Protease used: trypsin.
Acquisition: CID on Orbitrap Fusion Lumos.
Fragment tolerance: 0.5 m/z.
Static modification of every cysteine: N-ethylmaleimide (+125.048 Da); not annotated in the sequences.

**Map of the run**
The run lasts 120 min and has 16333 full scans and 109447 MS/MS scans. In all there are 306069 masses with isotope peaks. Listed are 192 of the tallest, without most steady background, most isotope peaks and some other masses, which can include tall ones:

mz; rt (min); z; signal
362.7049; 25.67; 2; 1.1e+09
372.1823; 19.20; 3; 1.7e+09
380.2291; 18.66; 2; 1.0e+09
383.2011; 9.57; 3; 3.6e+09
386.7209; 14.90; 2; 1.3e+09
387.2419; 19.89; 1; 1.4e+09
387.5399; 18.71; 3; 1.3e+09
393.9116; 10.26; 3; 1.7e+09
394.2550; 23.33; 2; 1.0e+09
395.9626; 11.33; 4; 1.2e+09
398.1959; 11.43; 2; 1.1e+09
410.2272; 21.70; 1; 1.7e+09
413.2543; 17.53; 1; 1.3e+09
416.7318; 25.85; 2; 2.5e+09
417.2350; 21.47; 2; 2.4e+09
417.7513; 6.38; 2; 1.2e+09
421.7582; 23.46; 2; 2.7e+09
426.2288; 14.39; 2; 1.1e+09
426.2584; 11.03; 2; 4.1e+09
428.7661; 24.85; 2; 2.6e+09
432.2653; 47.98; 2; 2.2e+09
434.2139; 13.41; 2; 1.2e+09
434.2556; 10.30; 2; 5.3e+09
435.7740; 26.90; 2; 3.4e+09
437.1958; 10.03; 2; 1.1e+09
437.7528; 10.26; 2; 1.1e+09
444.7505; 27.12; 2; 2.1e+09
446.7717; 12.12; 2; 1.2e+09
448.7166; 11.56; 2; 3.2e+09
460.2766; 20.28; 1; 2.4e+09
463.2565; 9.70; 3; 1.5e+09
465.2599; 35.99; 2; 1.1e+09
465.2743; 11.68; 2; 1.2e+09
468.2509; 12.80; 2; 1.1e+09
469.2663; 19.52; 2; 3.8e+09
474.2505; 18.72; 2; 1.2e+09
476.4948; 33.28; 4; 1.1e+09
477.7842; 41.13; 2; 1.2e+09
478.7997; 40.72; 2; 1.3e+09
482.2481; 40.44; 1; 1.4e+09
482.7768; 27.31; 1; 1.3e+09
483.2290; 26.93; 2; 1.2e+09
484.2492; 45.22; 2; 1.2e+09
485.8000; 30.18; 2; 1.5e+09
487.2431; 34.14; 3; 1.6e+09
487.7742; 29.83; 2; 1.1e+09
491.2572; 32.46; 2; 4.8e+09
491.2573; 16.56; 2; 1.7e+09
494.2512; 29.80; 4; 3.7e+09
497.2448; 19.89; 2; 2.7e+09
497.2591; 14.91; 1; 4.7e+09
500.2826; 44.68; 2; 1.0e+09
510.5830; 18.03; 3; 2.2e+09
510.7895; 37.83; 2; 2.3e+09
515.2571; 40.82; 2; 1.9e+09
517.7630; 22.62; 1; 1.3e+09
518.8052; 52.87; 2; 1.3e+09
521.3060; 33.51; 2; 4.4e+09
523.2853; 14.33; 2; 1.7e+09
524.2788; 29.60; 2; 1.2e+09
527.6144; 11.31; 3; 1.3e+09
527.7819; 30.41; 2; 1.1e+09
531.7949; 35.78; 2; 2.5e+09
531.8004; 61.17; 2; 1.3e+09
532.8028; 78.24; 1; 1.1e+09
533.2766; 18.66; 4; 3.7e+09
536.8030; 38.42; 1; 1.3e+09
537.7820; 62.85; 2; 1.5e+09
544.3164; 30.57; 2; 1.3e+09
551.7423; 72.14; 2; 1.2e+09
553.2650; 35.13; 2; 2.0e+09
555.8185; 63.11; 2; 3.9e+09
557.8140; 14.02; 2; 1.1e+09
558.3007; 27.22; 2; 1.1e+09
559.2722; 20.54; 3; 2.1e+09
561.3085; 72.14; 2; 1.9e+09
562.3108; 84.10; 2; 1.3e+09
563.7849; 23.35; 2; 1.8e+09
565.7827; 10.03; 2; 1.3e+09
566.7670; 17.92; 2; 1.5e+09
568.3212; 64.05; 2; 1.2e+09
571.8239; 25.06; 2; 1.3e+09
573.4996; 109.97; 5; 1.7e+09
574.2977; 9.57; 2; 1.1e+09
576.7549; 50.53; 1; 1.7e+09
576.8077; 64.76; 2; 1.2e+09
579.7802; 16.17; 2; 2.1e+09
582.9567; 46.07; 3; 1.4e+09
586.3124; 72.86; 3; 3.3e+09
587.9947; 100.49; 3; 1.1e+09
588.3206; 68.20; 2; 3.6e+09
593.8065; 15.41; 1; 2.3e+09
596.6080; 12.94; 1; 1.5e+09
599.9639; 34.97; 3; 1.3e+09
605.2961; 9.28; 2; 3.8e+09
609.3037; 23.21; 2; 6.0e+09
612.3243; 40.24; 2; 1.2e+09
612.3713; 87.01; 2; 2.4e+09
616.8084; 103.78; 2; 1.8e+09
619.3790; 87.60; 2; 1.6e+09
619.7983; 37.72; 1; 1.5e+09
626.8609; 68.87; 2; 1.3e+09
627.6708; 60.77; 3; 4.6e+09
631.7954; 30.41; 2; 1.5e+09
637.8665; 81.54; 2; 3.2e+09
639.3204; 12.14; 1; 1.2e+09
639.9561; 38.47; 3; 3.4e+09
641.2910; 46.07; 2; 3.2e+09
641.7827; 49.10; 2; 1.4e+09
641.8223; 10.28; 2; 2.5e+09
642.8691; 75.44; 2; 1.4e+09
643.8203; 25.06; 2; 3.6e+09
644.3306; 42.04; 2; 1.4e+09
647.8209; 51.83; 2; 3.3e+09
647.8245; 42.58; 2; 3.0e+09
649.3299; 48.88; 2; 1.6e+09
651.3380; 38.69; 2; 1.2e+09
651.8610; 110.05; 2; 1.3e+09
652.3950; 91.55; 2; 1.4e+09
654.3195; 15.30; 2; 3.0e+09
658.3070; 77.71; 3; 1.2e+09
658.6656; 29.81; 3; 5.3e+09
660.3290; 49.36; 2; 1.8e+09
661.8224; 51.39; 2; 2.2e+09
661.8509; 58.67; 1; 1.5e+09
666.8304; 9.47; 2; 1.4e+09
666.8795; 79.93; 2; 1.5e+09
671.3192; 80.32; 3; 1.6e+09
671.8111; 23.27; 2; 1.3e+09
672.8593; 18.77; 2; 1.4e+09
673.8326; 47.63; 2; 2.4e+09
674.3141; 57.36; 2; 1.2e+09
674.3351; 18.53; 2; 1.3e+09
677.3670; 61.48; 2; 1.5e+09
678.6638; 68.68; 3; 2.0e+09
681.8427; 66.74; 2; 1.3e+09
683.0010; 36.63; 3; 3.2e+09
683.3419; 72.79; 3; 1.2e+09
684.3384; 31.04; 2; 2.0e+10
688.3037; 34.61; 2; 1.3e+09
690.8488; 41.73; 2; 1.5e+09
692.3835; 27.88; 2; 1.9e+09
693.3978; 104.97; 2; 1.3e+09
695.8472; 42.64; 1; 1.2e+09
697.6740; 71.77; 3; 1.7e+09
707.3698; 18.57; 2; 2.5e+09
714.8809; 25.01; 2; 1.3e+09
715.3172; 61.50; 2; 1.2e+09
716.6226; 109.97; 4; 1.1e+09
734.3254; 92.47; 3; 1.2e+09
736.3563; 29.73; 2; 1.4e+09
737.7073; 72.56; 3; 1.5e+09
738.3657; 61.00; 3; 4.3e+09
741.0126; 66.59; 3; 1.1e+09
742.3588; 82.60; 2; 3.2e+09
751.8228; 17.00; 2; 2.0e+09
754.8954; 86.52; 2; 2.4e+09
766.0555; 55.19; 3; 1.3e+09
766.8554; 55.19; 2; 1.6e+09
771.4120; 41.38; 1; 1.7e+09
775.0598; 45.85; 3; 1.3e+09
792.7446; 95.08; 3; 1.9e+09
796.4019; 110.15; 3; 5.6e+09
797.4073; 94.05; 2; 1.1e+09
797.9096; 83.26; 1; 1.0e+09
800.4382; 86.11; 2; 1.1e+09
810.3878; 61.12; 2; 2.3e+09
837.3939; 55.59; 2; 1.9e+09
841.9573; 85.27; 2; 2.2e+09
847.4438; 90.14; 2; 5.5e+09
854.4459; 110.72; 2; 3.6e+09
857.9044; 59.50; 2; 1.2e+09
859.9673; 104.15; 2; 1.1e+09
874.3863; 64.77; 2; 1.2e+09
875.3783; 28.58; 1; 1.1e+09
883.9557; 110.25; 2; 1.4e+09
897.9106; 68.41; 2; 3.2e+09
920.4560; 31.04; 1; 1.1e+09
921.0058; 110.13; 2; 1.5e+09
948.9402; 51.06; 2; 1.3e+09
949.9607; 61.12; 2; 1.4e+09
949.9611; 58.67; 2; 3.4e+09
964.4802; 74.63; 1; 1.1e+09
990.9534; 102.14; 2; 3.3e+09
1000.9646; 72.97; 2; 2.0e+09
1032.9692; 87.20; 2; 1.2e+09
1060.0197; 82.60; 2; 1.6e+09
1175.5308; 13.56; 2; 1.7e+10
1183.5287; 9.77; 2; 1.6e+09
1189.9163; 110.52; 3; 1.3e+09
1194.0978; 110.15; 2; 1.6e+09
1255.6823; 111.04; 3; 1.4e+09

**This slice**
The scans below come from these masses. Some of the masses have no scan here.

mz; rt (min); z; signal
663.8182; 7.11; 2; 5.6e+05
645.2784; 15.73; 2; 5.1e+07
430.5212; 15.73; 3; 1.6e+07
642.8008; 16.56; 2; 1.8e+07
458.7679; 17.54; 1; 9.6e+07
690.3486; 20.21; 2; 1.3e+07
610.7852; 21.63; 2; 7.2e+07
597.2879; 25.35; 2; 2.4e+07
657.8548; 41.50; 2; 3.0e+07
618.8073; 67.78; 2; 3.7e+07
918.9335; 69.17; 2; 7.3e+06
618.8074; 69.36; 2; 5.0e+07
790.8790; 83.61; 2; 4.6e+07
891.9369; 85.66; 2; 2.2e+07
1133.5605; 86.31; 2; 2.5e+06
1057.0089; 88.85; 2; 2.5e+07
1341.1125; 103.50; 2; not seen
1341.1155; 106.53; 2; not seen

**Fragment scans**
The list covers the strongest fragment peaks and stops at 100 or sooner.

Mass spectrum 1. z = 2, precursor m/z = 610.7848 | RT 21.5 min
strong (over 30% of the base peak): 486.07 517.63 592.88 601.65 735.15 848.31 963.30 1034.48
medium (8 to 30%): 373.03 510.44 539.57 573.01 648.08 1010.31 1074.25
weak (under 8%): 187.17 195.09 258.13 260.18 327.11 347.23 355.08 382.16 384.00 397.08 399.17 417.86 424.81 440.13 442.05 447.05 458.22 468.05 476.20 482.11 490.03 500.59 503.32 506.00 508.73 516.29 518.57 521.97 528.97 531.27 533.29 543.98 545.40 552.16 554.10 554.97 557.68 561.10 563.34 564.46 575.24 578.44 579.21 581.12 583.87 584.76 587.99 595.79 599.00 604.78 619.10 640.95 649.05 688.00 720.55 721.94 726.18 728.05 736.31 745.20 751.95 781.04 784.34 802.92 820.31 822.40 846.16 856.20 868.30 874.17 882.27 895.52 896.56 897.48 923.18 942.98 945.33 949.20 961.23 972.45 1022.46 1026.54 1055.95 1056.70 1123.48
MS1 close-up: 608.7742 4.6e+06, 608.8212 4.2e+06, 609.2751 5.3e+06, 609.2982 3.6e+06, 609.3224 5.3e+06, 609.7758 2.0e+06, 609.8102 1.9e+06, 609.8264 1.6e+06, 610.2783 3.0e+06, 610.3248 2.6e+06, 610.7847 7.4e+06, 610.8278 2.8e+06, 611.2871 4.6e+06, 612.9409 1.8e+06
Best candidate: GEADLSDDASLK
Estimated probability: 99%
Matched peaks: 260.18: y2 | 347.23: y3 | 355.08: b4-H2O | 373.03: b4 | 468.05: b5-H2O | 486.07: b5 | 517.63: y10^2+ | 533.29: y5 | 573.01: b6 | 601.65: parent-H2O^2+ | 648.08: y6 | 649.05: y6 isotope | 688.00: b7 | 735.15: y7 | 736.31: y7 isotope | 848.31: y8 | 856.20: b9-H2O | 874.17: b9 | 945.33: y9-H2O | 961.23: b10 | 963.30: y9 | 1034.48: y10 | 1074.25: b11

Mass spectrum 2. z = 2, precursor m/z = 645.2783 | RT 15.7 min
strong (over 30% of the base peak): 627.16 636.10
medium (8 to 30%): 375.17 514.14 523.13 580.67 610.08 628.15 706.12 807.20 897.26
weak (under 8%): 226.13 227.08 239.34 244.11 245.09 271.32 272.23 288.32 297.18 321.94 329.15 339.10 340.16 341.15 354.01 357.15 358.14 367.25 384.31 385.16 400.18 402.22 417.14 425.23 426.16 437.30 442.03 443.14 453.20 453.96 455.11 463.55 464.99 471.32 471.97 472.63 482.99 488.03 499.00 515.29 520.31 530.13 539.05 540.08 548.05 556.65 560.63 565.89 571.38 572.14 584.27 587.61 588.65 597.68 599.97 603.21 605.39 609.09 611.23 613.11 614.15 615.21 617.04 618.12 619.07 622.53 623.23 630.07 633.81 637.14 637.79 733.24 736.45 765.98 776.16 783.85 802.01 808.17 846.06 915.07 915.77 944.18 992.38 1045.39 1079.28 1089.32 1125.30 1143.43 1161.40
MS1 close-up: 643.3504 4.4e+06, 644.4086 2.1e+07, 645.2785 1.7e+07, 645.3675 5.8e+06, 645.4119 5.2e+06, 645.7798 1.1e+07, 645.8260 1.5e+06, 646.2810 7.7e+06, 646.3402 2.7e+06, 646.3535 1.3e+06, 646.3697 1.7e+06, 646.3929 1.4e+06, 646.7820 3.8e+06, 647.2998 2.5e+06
Best candidate: EDTHTSMICK
Estimated probability: 99%
Matched peaks: 375.17: y2 | 455.11: a4 | 464.99: b4-H2O | 482.99: b4 | 488.03: y3 | 514.14: y8-H2O^2+ | 523.13: y8^2+ | 580.67: y9^2+ | 636.10: parent-H2O^2+ | 706.12: y5 | 802.01: b7 | 807.20: y6 | 808.17: y6 isotope | 897.26: b8-H2O | 915.07: b8 | 944.18: y7 | 1045.39: y8 | 1125.30: b9-H2O

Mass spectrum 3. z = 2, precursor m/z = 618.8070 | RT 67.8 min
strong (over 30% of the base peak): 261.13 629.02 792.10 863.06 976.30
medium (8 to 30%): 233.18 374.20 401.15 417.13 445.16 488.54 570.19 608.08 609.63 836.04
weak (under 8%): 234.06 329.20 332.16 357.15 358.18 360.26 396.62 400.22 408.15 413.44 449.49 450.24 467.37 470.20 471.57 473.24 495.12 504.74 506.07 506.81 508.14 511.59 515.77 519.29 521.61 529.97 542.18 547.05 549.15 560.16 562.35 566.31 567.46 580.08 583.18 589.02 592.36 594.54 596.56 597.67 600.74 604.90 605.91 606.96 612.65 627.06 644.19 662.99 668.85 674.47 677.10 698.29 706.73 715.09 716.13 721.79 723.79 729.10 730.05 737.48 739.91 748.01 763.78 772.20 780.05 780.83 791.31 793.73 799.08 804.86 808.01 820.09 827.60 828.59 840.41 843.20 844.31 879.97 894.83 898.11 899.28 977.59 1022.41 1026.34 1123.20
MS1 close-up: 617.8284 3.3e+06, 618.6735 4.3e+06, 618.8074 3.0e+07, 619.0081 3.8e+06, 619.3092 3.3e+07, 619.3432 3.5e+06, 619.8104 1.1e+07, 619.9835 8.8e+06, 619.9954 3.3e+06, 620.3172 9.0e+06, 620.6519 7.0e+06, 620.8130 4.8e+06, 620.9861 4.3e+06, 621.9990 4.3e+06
Best candidate: IFIAYCPER
Estimated probability: 99%
Matched peaks: 233.18: a2 | 261.13: b2 | 374.20: b3 | 401.15: y3 | 417.13: a4 | 445.16: b4 | 488.54: y7^2+ | 608.08: b5 | 609.63: parent-H2O^2+ | 629.02: y4 | 792.10: y5 | 836.04: b6 | 863.06: y6 | 976.30: y7 | 1123.20: y8

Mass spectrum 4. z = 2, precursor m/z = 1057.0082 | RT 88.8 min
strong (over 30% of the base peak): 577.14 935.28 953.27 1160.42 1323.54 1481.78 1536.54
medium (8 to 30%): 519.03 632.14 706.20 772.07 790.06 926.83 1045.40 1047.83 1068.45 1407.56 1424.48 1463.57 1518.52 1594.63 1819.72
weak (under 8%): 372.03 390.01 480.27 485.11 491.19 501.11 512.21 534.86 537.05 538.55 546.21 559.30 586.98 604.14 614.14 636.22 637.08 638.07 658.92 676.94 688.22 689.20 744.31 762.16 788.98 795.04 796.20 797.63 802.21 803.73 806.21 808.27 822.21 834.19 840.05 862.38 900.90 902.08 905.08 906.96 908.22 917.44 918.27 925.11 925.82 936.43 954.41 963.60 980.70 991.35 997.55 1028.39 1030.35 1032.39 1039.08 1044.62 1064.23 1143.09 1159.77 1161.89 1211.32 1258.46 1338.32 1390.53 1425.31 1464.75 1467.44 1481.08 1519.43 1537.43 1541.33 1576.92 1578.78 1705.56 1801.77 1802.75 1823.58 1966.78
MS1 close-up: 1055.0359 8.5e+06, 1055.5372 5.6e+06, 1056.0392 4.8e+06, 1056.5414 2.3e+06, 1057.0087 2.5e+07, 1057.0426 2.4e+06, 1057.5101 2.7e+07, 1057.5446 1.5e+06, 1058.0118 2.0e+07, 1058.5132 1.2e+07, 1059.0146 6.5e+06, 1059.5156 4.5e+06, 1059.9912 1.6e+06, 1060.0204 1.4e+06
Best candidate: FIEEIGTYDPNQEPSVFK
Estimated probability: 99%
Matched peaks: 372.03: b3-H2O | 390.01: b3 | 480.27: y4 | 491.19: a4 | 501.11: b4-H2O | 519.03: b4 | 577.14: y5 | 604.14: a5 | 632.14: b5 | 688.22: y6-H2O | 706.20: y6 | 762.16: a7 | 772.07: b7-H2O | 790.06: b7 | 834.19: y7 | 862.38: y15^2+ | 926.83: y16^2+ | 935.28: b8-H2O | 936.43: b8-H2O isotope | 953.27: b8 | 954.41: b8 isotope | 1028.39: y9-NH3 | 1045.40: y9 | 1047.83: parent-H2O^2+ | 1068.45: b9 | 1160.42: y10 | 1323.54: y11 | 1390.53: b12-NH3 | 1407.56: b12 | 1424.48: y12 | 1425.31: y12 isotope | 1463.57: y13-H2O | 1464.75: y13-H2O isotope | 1481.78: y13 | 1518.52: b13-H2O | 1536.54: b13 | 1537.43: b13 isotope | 1594.63: y14 | 1705.56: y15-H2O | 1801.77: b16-H2O | 1819.72: b16 | 1966.78: b17

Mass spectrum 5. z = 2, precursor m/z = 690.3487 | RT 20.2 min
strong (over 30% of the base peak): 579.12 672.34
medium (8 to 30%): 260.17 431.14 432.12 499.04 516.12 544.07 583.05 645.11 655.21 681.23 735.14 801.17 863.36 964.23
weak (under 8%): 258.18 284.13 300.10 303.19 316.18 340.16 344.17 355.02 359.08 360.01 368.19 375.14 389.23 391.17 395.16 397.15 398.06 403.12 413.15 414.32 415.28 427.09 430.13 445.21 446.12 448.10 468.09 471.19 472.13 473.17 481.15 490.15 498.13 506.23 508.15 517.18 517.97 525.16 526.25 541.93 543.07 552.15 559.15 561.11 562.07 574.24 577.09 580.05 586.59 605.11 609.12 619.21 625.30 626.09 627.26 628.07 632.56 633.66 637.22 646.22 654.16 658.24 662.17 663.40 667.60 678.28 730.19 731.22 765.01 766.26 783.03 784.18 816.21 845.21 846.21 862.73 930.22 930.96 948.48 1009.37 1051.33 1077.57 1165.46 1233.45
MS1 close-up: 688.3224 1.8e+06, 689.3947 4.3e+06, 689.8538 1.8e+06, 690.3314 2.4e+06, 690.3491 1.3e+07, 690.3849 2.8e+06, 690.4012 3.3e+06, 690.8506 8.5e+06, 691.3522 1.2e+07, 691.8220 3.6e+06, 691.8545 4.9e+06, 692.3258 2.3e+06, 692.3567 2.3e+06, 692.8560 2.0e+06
Best candidate: LTNSTQGVFEQR
Estimated probability: 99%
Matched peaks: 499.04: b5-H2O | 561.11: y4-H2O | 579.12: y4 | 580.05: y4 isotope | 583.05: y10^2+ | 645.11: b6 | 646.22: b6 isotope | 678.28: y5 | 681.23: parent-H2O^2+ | 735.14: y6 | 784.18: b8-NH3 | 801.17: b8 | 845.21: y7-H2O | 846.21: y7-NH3 | 863.36: y7 | 964.23: y8 | 1051.33: y9 | 1165.46: y10

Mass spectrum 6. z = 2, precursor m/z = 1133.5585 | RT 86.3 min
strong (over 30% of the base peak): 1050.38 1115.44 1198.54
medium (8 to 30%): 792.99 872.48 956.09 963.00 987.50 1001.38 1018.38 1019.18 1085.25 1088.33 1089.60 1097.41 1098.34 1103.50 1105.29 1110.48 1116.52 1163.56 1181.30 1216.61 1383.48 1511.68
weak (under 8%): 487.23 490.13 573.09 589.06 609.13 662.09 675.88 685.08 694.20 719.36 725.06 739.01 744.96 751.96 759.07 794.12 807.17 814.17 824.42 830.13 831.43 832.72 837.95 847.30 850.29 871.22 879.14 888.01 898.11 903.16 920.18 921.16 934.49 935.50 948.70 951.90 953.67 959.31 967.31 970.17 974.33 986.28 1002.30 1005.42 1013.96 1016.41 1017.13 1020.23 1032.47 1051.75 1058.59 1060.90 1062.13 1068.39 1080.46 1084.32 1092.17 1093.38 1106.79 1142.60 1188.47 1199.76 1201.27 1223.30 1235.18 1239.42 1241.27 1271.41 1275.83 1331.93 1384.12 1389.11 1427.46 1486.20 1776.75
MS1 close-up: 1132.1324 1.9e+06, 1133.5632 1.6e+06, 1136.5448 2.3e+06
Best candidate: GTGLGQQLQGYIPSNYVAEDR
Estimated probability: 90%
Matched peaks: 490.13: y4 | 1032.47: y9-H2O | 1050.38: y9 | 1103.50: b11 | 1105.29: y20^2+ | 1163.56: y10 | 1198.54: b12-H2O | 1216.61: b12 | 1383.48: y12 | 1511.68: y13

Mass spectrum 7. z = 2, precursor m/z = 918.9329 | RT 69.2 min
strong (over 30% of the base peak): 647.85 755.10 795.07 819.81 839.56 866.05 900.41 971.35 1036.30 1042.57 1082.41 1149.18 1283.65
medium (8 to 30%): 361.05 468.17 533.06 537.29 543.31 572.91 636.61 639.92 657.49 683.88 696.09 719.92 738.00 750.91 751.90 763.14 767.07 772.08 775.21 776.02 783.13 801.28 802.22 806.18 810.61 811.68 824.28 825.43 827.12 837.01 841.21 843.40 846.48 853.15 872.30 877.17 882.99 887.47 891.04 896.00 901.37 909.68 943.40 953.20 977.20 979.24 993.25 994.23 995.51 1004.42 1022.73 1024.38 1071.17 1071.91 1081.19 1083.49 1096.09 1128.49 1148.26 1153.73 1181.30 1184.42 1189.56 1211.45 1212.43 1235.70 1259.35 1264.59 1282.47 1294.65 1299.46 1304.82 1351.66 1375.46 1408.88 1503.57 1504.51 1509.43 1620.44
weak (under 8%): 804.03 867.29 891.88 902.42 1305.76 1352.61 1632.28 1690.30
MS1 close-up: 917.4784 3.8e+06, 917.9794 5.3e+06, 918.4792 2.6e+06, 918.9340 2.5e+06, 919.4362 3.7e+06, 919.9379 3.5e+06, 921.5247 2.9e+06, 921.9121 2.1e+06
Best candidate: VVETGSDLGLAFDGDADR
Estimated probability: 99%
Matched peaks: 361.05: y3 | 468.17: b5-H2O | 533.06: y5 | 647.85: y6 | 755.10: y15^2+ | 783.13: b8-H2O | 795.07: y7 | 801.28: b8 | 819.81: y16^2+ | 866.05: y8 | 909.68: parent-H2O^2+ | 971.35: b10 | 979.24: y9 | 1024.38: b11-H2O | 1036.30: y10 | 1042.57: b11 | 1149.18: y11 | 1189.56: b12 | 1264.59: y12 | 1509.43: y15

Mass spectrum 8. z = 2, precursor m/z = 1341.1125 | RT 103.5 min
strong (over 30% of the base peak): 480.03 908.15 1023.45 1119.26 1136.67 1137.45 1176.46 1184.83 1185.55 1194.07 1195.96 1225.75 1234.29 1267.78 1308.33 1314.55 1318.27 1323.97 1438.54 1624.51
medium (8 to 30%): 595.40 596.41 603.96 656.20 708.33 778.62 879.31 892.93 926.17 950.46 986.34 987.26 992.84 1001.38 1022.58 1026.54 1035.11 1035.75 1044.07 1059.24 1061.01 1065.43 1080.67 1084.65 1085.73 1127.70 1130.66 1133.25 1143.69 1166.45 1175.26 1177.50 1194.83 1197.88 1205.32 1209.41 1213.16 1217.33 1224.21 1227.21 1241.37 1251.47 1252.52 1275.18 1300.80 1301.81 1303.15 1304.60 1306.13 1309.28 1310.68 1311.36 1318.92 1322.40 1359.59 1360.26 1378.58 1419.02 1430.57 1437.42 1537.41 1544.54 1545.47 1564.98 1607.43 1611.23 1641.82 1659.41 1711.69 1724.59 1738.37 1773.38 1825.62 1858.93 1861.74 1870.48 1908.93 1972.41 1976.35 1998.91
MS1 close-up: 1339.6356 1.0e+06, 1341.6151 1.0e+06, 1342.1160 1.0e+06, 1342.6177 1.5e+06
Best candidate: NVVNGQPFSNWWDNN(+0.98)SNQVAFSR
Estimated probability: 35%
Could also be: NVVNGQPFSNWWDN(+0.98)NSNQVAFSR - 25%; NVVN(+0.98)GQPFSNWWDNNSNQVAFSR - 15%; NVVNGQPFSNWWDNNSNQ(+0.98)VAFSR - 10%
These differ only in where the modification sits.
Matched peaks for the first candidate: 480.03: y4 | 908.15: y8 | 926.17: b9-NH3 | 1023.45: y9 | 1137.45: y10 | 1184.83: y20^2+ | 1234.29: y21^2+ | 1438.54: y12 | 1544.54: b13 | 1545.47: b13 isotope | 1624.51: y13 | 1825.62: y15

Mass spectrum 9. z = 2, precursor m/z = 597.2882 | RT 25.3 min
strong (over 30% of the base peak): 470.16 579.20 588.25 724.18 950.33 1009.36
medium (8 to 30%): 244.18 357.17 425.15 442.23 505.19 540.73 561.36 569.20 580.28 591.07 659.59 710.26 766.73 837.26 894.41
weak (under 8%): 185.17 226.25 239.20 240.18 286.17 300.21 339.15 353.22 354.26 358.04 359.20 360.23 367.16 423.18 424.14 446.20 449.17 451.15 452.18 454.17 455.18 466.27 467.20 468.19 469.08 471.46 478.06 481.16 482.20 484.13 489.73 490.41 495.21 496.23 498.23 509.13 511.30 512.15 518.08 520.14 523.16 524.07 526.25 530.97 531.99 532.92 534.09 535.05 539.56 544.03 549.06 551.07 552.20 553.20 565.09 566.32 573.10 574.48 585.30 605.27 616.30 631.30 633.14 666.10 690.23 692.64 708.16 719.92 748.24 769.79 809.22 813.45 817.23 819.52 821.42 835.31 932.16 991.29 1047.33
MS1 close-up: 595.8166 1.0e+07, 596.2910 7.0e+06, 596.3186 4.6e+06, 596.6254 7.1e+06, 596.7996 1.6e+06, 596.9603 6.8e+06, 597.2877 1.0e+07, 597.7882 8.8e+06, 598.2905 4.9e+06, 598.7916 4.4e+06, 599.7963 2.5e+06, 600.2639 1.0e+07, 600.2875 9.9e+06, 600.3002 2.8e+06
Best candidate: AIDGIYDSDPK
Estimated probability: 99%
Matched peaks: 185.17: b2 | 244.18: y2 | 300.21: b3 | 339.15: b4-H2O | 357.17: b4 | 358.04: b4 isotope | 359.20: y3 | 360.23: y3 isotope | 442.23: a5 | 446.20: y4 | 452.18: b5-H2O | 470.16: b5 | 505.19: y9^2+ | 561.36: y5 | 588.25: parent-H2O^2+ | 633.14: b6 | 724.18: y6 | 748.24: b7 | 817.23: b8-H2O | 835.31: b8 | 837.26: y7 | 894.41: y8 | 950.33: b9 | 1009.36: y9 | 1047.33: b10

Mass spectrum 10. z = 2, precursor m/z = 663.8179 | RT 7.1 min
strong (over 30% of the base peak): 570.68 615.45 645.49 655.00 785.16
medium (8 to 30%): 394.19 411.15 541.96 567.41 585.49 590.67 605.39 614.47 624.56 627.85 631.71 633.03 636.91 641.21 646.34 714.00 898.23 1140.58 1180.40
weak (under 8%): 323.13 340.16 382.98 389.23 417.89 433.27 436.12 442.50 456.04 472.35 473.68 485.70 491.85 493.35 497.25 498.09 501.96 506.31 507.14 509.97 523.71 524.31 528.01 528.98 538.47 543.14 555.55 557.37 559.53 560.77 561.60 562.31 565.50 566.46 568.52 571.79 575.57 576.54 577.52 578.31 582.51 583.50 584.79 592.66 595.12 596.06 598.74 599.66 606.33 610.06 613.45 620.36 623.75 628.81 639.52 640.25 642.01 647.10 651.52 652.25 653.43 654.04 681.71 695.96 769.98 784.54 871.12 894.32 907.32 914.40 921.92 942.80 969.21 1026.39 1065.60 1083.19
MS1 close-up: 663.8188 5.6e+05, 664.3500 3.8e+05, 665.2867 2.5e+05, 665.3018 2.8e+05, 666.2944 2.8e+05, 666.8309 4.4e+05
Best candidate: SVGGGALAEEGHDK
Estimated probability: 99%
Matched peaks: 411.15: b6-H2O | 456.04: y4 | 541.96: b7 or y11^2+ | 570.68: y12^2+ | 590.67: b13^2+ | 595.12: b8-H2O | 596.06: b8-H2O isotope | 655.00: parent-H2O^2+ | 714.00: y6 | 785.16: y7 | 871.12: b10 | 898.23: y8 | 969.21: y9 | 1026.39: y10 | 1140.58: y12 | 1180.40: b13

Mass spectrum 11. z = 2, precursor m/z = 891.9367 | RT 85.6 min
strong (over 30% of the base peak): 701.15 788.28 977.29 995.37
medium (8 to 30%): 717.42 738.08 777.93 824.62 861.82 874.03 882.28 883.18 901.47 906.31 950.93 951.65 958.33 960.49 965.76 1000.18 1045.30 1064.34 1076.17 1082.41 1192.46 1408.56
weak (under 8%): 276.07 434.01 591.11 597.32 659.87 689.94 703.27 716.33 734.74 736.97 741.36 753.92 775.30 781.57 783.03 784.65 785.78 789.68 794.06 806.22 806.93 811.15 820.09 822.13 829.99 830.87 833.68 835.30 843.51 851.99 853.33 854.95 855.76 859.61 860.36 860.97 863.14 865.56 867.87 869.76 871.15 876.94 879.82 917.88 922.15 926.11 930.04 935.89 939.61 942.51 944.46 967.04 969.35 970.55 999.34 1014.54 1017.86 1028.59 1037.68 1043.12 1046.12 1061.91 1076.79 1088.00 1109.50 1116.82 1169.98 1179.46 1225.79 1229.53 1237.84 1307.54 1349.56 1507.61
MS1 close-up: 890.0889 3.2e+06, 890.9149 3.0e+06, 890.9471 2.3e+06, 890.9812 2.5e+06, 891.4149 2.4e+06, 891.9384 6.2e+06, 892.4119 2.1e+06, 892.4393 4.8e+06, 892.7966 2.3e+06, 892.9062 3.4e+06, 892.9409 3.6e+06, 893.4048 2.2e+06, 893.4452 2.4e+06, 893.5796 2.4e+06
Best candidate: FQVTDFSGISPGIDSGR
Estimated probability: 99%
Matched peaks: 276.07: b2 | 434.01: y4 | 591.11: b5 | 701.15: y7 | 738.08: b6 | 788.28: y8 | 882.28: b8 | 883.18: b8 isotope | 901.47: y9 | 958.33: y10 | 977.29: b9-H2O | 995.37: b9 | 1045.30: y11 | 1046.12: y11 isotope | 1064.34: b10-H2O | 1082.41: b10 | 1179.46: b11 | 1192.46: y12 | 1307.54: y13 | 1349.56: b13 | 1408.56: y14 | 1507.61: y15

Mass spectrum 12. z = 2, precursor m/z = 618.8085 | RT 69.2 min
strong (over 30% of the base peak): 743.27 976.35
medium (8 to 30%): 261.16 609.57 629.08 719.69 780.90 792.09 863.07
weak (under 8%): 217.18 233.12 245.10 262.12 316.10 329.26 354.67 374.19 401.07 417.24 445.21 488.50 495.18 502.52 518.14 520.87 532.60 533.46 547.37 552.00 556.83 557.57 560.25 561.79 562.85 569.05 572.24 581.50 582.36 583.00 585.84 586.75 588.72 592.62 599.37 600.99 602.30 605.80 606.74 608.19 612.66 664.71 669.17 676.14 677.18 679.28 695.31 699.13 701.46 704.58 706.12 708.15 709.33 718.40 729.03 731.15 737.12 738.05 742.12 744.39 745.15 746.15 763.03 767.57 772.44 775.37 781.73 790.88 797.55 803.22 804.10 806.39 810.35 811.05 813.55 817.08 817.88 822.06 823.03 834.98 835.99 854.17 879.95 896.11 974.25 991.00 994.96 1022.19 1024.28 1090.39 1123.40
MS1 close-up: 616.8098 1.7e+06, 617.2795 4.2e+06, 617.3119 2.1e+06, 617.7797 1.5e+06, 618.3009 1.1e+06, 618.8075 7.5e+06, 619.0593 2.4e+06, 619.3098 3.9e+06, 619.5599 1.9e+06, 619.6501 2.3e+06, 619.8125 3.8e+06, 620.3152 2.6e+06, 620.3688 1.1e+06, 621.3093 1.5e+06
The same precursor as scan 3. The peaks in common include scan 3's b4, b5, y3, y4, y5, y6, y7 and y8.
Best candidate: IFIAYCPER
Estimated probability: 98%
Matched peaks: 233.12: a2 | 261.16: b2 | 374.19: b3 | 401.07: y3 | 445.21: b4 | 608.19: b5 | 609.57: parent-H2O^2+ | 629.08: y4 | 792.09: y5 | 863.07: y6 | 976.35: y7 | 1123.40: y8

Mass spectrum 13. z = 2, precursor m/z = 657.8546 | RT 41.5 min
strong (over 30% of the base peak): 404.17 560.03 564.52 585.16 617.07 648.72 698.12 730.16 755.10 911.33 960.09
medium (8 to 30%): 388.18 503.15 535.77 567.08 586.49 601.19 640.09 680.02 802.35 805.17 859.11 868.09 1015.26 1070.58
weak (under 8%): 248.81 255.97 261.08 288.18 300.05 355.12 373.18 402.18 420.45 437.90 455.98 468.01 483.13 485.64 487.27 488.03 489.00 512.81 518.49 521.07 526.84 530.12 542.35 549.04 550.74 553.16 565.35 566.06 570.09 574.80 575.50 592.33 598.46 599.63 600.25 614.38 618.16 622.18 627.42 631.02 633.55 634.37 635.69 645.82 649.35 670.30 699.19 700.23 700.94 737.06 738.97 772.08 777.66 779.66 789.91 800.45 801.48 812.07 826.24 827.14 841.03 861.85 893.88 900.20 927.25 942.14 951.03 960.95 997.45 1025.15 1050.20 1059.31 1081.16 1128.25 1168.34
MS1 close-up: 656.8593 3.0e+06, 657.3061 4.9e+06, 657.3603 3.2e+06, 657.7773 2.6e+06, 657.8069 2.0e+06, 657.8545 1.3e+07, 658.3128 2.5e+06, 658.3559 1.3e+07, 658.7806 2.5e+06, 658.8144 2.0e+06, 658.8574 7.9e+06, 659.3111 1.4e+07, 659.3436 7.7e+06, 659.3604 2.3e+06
Best candidate: AAIVTEIGGVNDR
Estimated probability: 99%
Matched peaks: 255.97: b3 | 355.12: b4 | 404.17: y3 | 455.98: b5 | 503.15: y4 | 560.03: y5 | 567.08: b6-H2O | 585.16: b6 | 586.49: y11^2+ | 617.07: y6 | 618.16: y6 isotope | 648.72: parent-H2O^2+ | 680.02: b7-H2O | 698.12: b7 | 699.19: b7 isotope | 730.16: y7 | 755.10: b8 | 859.11: y8 | 911.33: b10 | 960.09: y9 | 960.95: y9 isotope | 1059.31: y10

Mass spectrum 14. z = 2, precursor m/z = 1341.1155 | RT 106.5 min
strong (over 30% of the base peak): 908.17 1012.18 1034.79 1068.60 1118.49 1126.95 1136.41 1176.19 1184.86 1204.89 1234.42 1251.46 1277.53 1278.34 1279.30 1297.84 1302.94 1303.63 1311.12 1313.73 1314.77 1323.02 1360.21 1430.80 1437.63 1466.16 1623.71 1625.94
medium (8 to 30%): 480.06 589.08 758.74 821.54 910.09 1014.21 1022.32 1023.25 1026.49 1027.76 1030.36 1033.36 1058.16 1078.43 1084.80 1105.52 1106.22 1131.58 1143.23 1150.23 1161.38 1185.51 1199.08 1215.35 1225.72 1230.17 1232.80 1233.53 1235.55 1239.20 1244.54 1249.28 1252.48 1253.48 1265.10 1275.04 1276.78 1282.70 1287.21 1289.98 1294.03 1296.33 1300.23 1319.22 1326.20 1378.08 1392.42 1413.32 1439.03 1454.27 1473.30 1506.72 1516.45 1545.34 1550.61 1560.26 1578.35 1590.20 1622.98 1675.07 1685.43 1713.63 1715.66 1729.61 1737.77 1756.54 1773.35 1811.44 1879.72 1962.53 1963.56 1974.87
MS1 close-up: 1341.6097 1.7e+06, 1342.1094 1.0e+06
Best candidate: NVVN(+0.98)GQPFSNWWDNNSNQVAFSR
Estimated probability: 80%
Could also be: NVVNGQ(+0.98)PFSNWWDNNSNQVAFSR - 10%; N(+0.98)VVNGQPFSNWWDNNSNQVAFSR - 5%
These differ only in where the modification sits.
Matched peaks for the first candidate: 480.06: y4 | 821.54: y7 | 908.17: y8 | 1022.32: y9 | 1030.36: a10 | 1034.79: y17^2+ | 1058.16: b10 | 1136.41: y10 | 1184.86: y20^2+ | 1233.53: y11-H2O | 1234.42: y21^2+ | 1244.54: b11 | 1251.46: y11 | 1252.48: y11 isotope | 1430.80: b12 | 1437.63: y12 | 1623.71: y13 | 1737.77: y14 | 1974.87: b17

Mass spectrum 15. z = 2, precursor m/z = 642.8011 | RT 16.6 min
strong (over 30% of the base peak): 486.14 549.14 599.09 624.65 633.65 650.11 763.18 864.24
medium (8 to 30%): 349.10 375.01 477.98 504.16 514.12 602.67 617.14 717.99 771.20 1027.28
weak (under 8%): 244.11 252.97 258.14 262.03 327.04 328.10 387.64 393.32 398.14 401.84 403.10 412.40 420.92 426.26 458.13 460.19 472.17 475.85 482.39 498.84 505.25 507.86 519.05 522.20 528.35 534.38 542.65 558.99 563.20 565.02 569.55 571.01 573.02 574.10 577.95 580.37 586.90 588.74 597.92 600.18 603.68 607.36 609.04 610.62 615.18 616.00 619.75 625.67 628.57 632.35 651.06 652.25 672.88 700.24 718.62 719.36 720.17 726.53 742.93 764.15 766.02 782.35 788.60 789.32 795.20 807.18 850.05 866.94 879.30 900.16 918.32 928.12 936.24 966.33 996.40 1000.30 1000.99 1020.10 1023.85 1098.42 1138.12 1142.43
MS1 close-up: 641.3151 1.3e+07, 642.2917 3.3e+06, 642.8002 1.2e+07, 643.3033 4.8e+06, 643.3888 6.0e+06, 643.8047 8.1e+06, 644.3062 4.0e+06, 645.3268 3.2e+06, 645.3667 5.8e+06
Best candidate: EGAYTLTAESDK
Estimated probability: 99%
Matched peaks: 262.03: y2 | 349.10: y3 | 403.10: b4-H2O | 420.92: b4 | 477.98: y4 | 504.16: b5-H2O | 505.25: b5-H2O isotope | 514.12: y9^2+ | 522.20: b5 | 549.14: y5 | 617.14: b6-H2O | 633.65: parent-H2O^2+ | 650.11: y6 | 651.06: y6 isotope | 717.99: b7-H2O | 763.18: y7 | 764.15: y7 isotope | 807.18: b8 | 864.24: y8 | 918.32: b9-H2O | 936.24: b9 | 1027.28: y9 | 1098.42: y10

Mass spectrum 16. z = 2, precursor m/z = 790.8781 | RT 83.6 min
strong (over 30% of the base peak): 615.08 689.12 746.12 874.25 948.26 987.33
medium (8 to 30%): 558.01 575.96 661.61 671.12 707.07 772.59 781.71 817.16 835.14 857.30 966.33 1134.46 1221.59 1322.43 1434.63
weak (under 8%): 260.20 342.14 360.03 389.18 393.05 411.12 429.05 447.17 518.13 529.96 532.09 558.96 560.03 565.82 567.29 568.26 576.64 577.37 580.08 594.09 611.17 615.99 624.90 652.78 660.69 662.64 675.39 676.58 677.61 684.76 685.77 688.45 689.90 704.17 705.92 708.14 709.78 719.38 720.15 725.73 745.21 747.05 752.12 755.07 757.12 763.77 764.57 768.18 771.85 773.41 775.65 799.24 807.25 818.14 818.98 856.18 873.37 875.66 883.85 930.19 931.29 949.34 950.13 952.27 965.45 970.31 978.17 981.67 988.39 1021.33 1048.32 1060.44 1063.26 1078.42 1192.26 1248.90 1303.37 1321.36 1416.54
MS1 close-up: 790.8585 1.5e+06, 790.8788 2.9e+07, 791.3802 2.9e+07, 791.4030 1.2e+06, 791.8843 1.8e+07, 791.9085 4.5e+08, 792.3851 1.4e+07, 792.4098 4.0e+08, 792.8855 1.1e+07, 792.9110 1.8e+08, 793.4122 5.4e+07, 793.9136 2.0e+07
Best candidate: EETSFLQMPEELK
Estimated probability: 99%
Matched peaks: 260.20: y2 | 342.14: b3-H2O | 389.18: y3 | 429.05: b4-H2O | 447.17: b4 | 518.13: y4 | 575.96: b5-H2O | 594.09: b5 | 615.08: y5 | 615.99: y5 isotope | 661.61: y11^2+ | 689.12: b6-H2O | 707.07: b6 | 708.14: b6 isotope | 746.12: y6 | 747.05: y6 isotope | 781.71: parent-H2O^2+ | 817.16: b7-H2O | 835.14: b7 | 856.18: y7-H2O | 857.30: y7-NH3 | 874.25: y7 | 948.26: b8-H2O | 966.33: b8 | 970.31: y8-NH3 | 987.33: y8 | 988.39: y8 isotope | 1063.26: b9 | 1134.46: y9 | 1221.59: y10 | 1303.37: b11-H2O | 1321.36: b11 | 1322.43: y11 | 1416.54: b12-H2O | 1434.63: b12 or y12-NH3

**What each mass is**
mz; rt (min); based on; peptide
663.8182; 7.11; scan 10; SVGGGALAEEGHDK
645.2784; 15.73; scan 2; EDTHTSMICK
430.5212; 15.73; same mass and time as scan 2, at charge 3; EDTHTSMICK
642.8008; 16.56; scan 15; EGAYTLTAESDK
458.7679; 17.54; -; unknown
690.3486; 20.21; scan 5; LTNSTQGVFEQR
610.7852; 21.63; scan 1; GEADLSDDASLK
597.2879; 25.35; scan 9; AIDGIYDSDPK
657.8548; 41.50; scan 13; AAIVTEIGGVNDR
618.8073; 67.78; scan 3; IFIAYCPER
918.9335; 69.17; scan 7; VVETGSDLGLAFDGDADR
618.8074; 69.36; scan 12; IFIAYCPER
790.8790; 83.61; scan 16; EETSFLQMPEELK
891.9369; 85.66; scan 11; FQVTDFSGISPGIDSGR
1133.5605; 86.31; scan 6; GTGLGQQLQGYIPSNYVAEDR
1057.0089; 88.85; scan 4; FIEEIGTYDPNQEPSVFK
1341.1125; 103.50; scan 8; NVVNGQPFSNWWDNN(+0.98)SNQVAFSR (site uncertain)
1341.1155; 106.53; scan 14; NVVN(+0.98)GQPFSNWWDNNSNQVAFSR (site uncertain)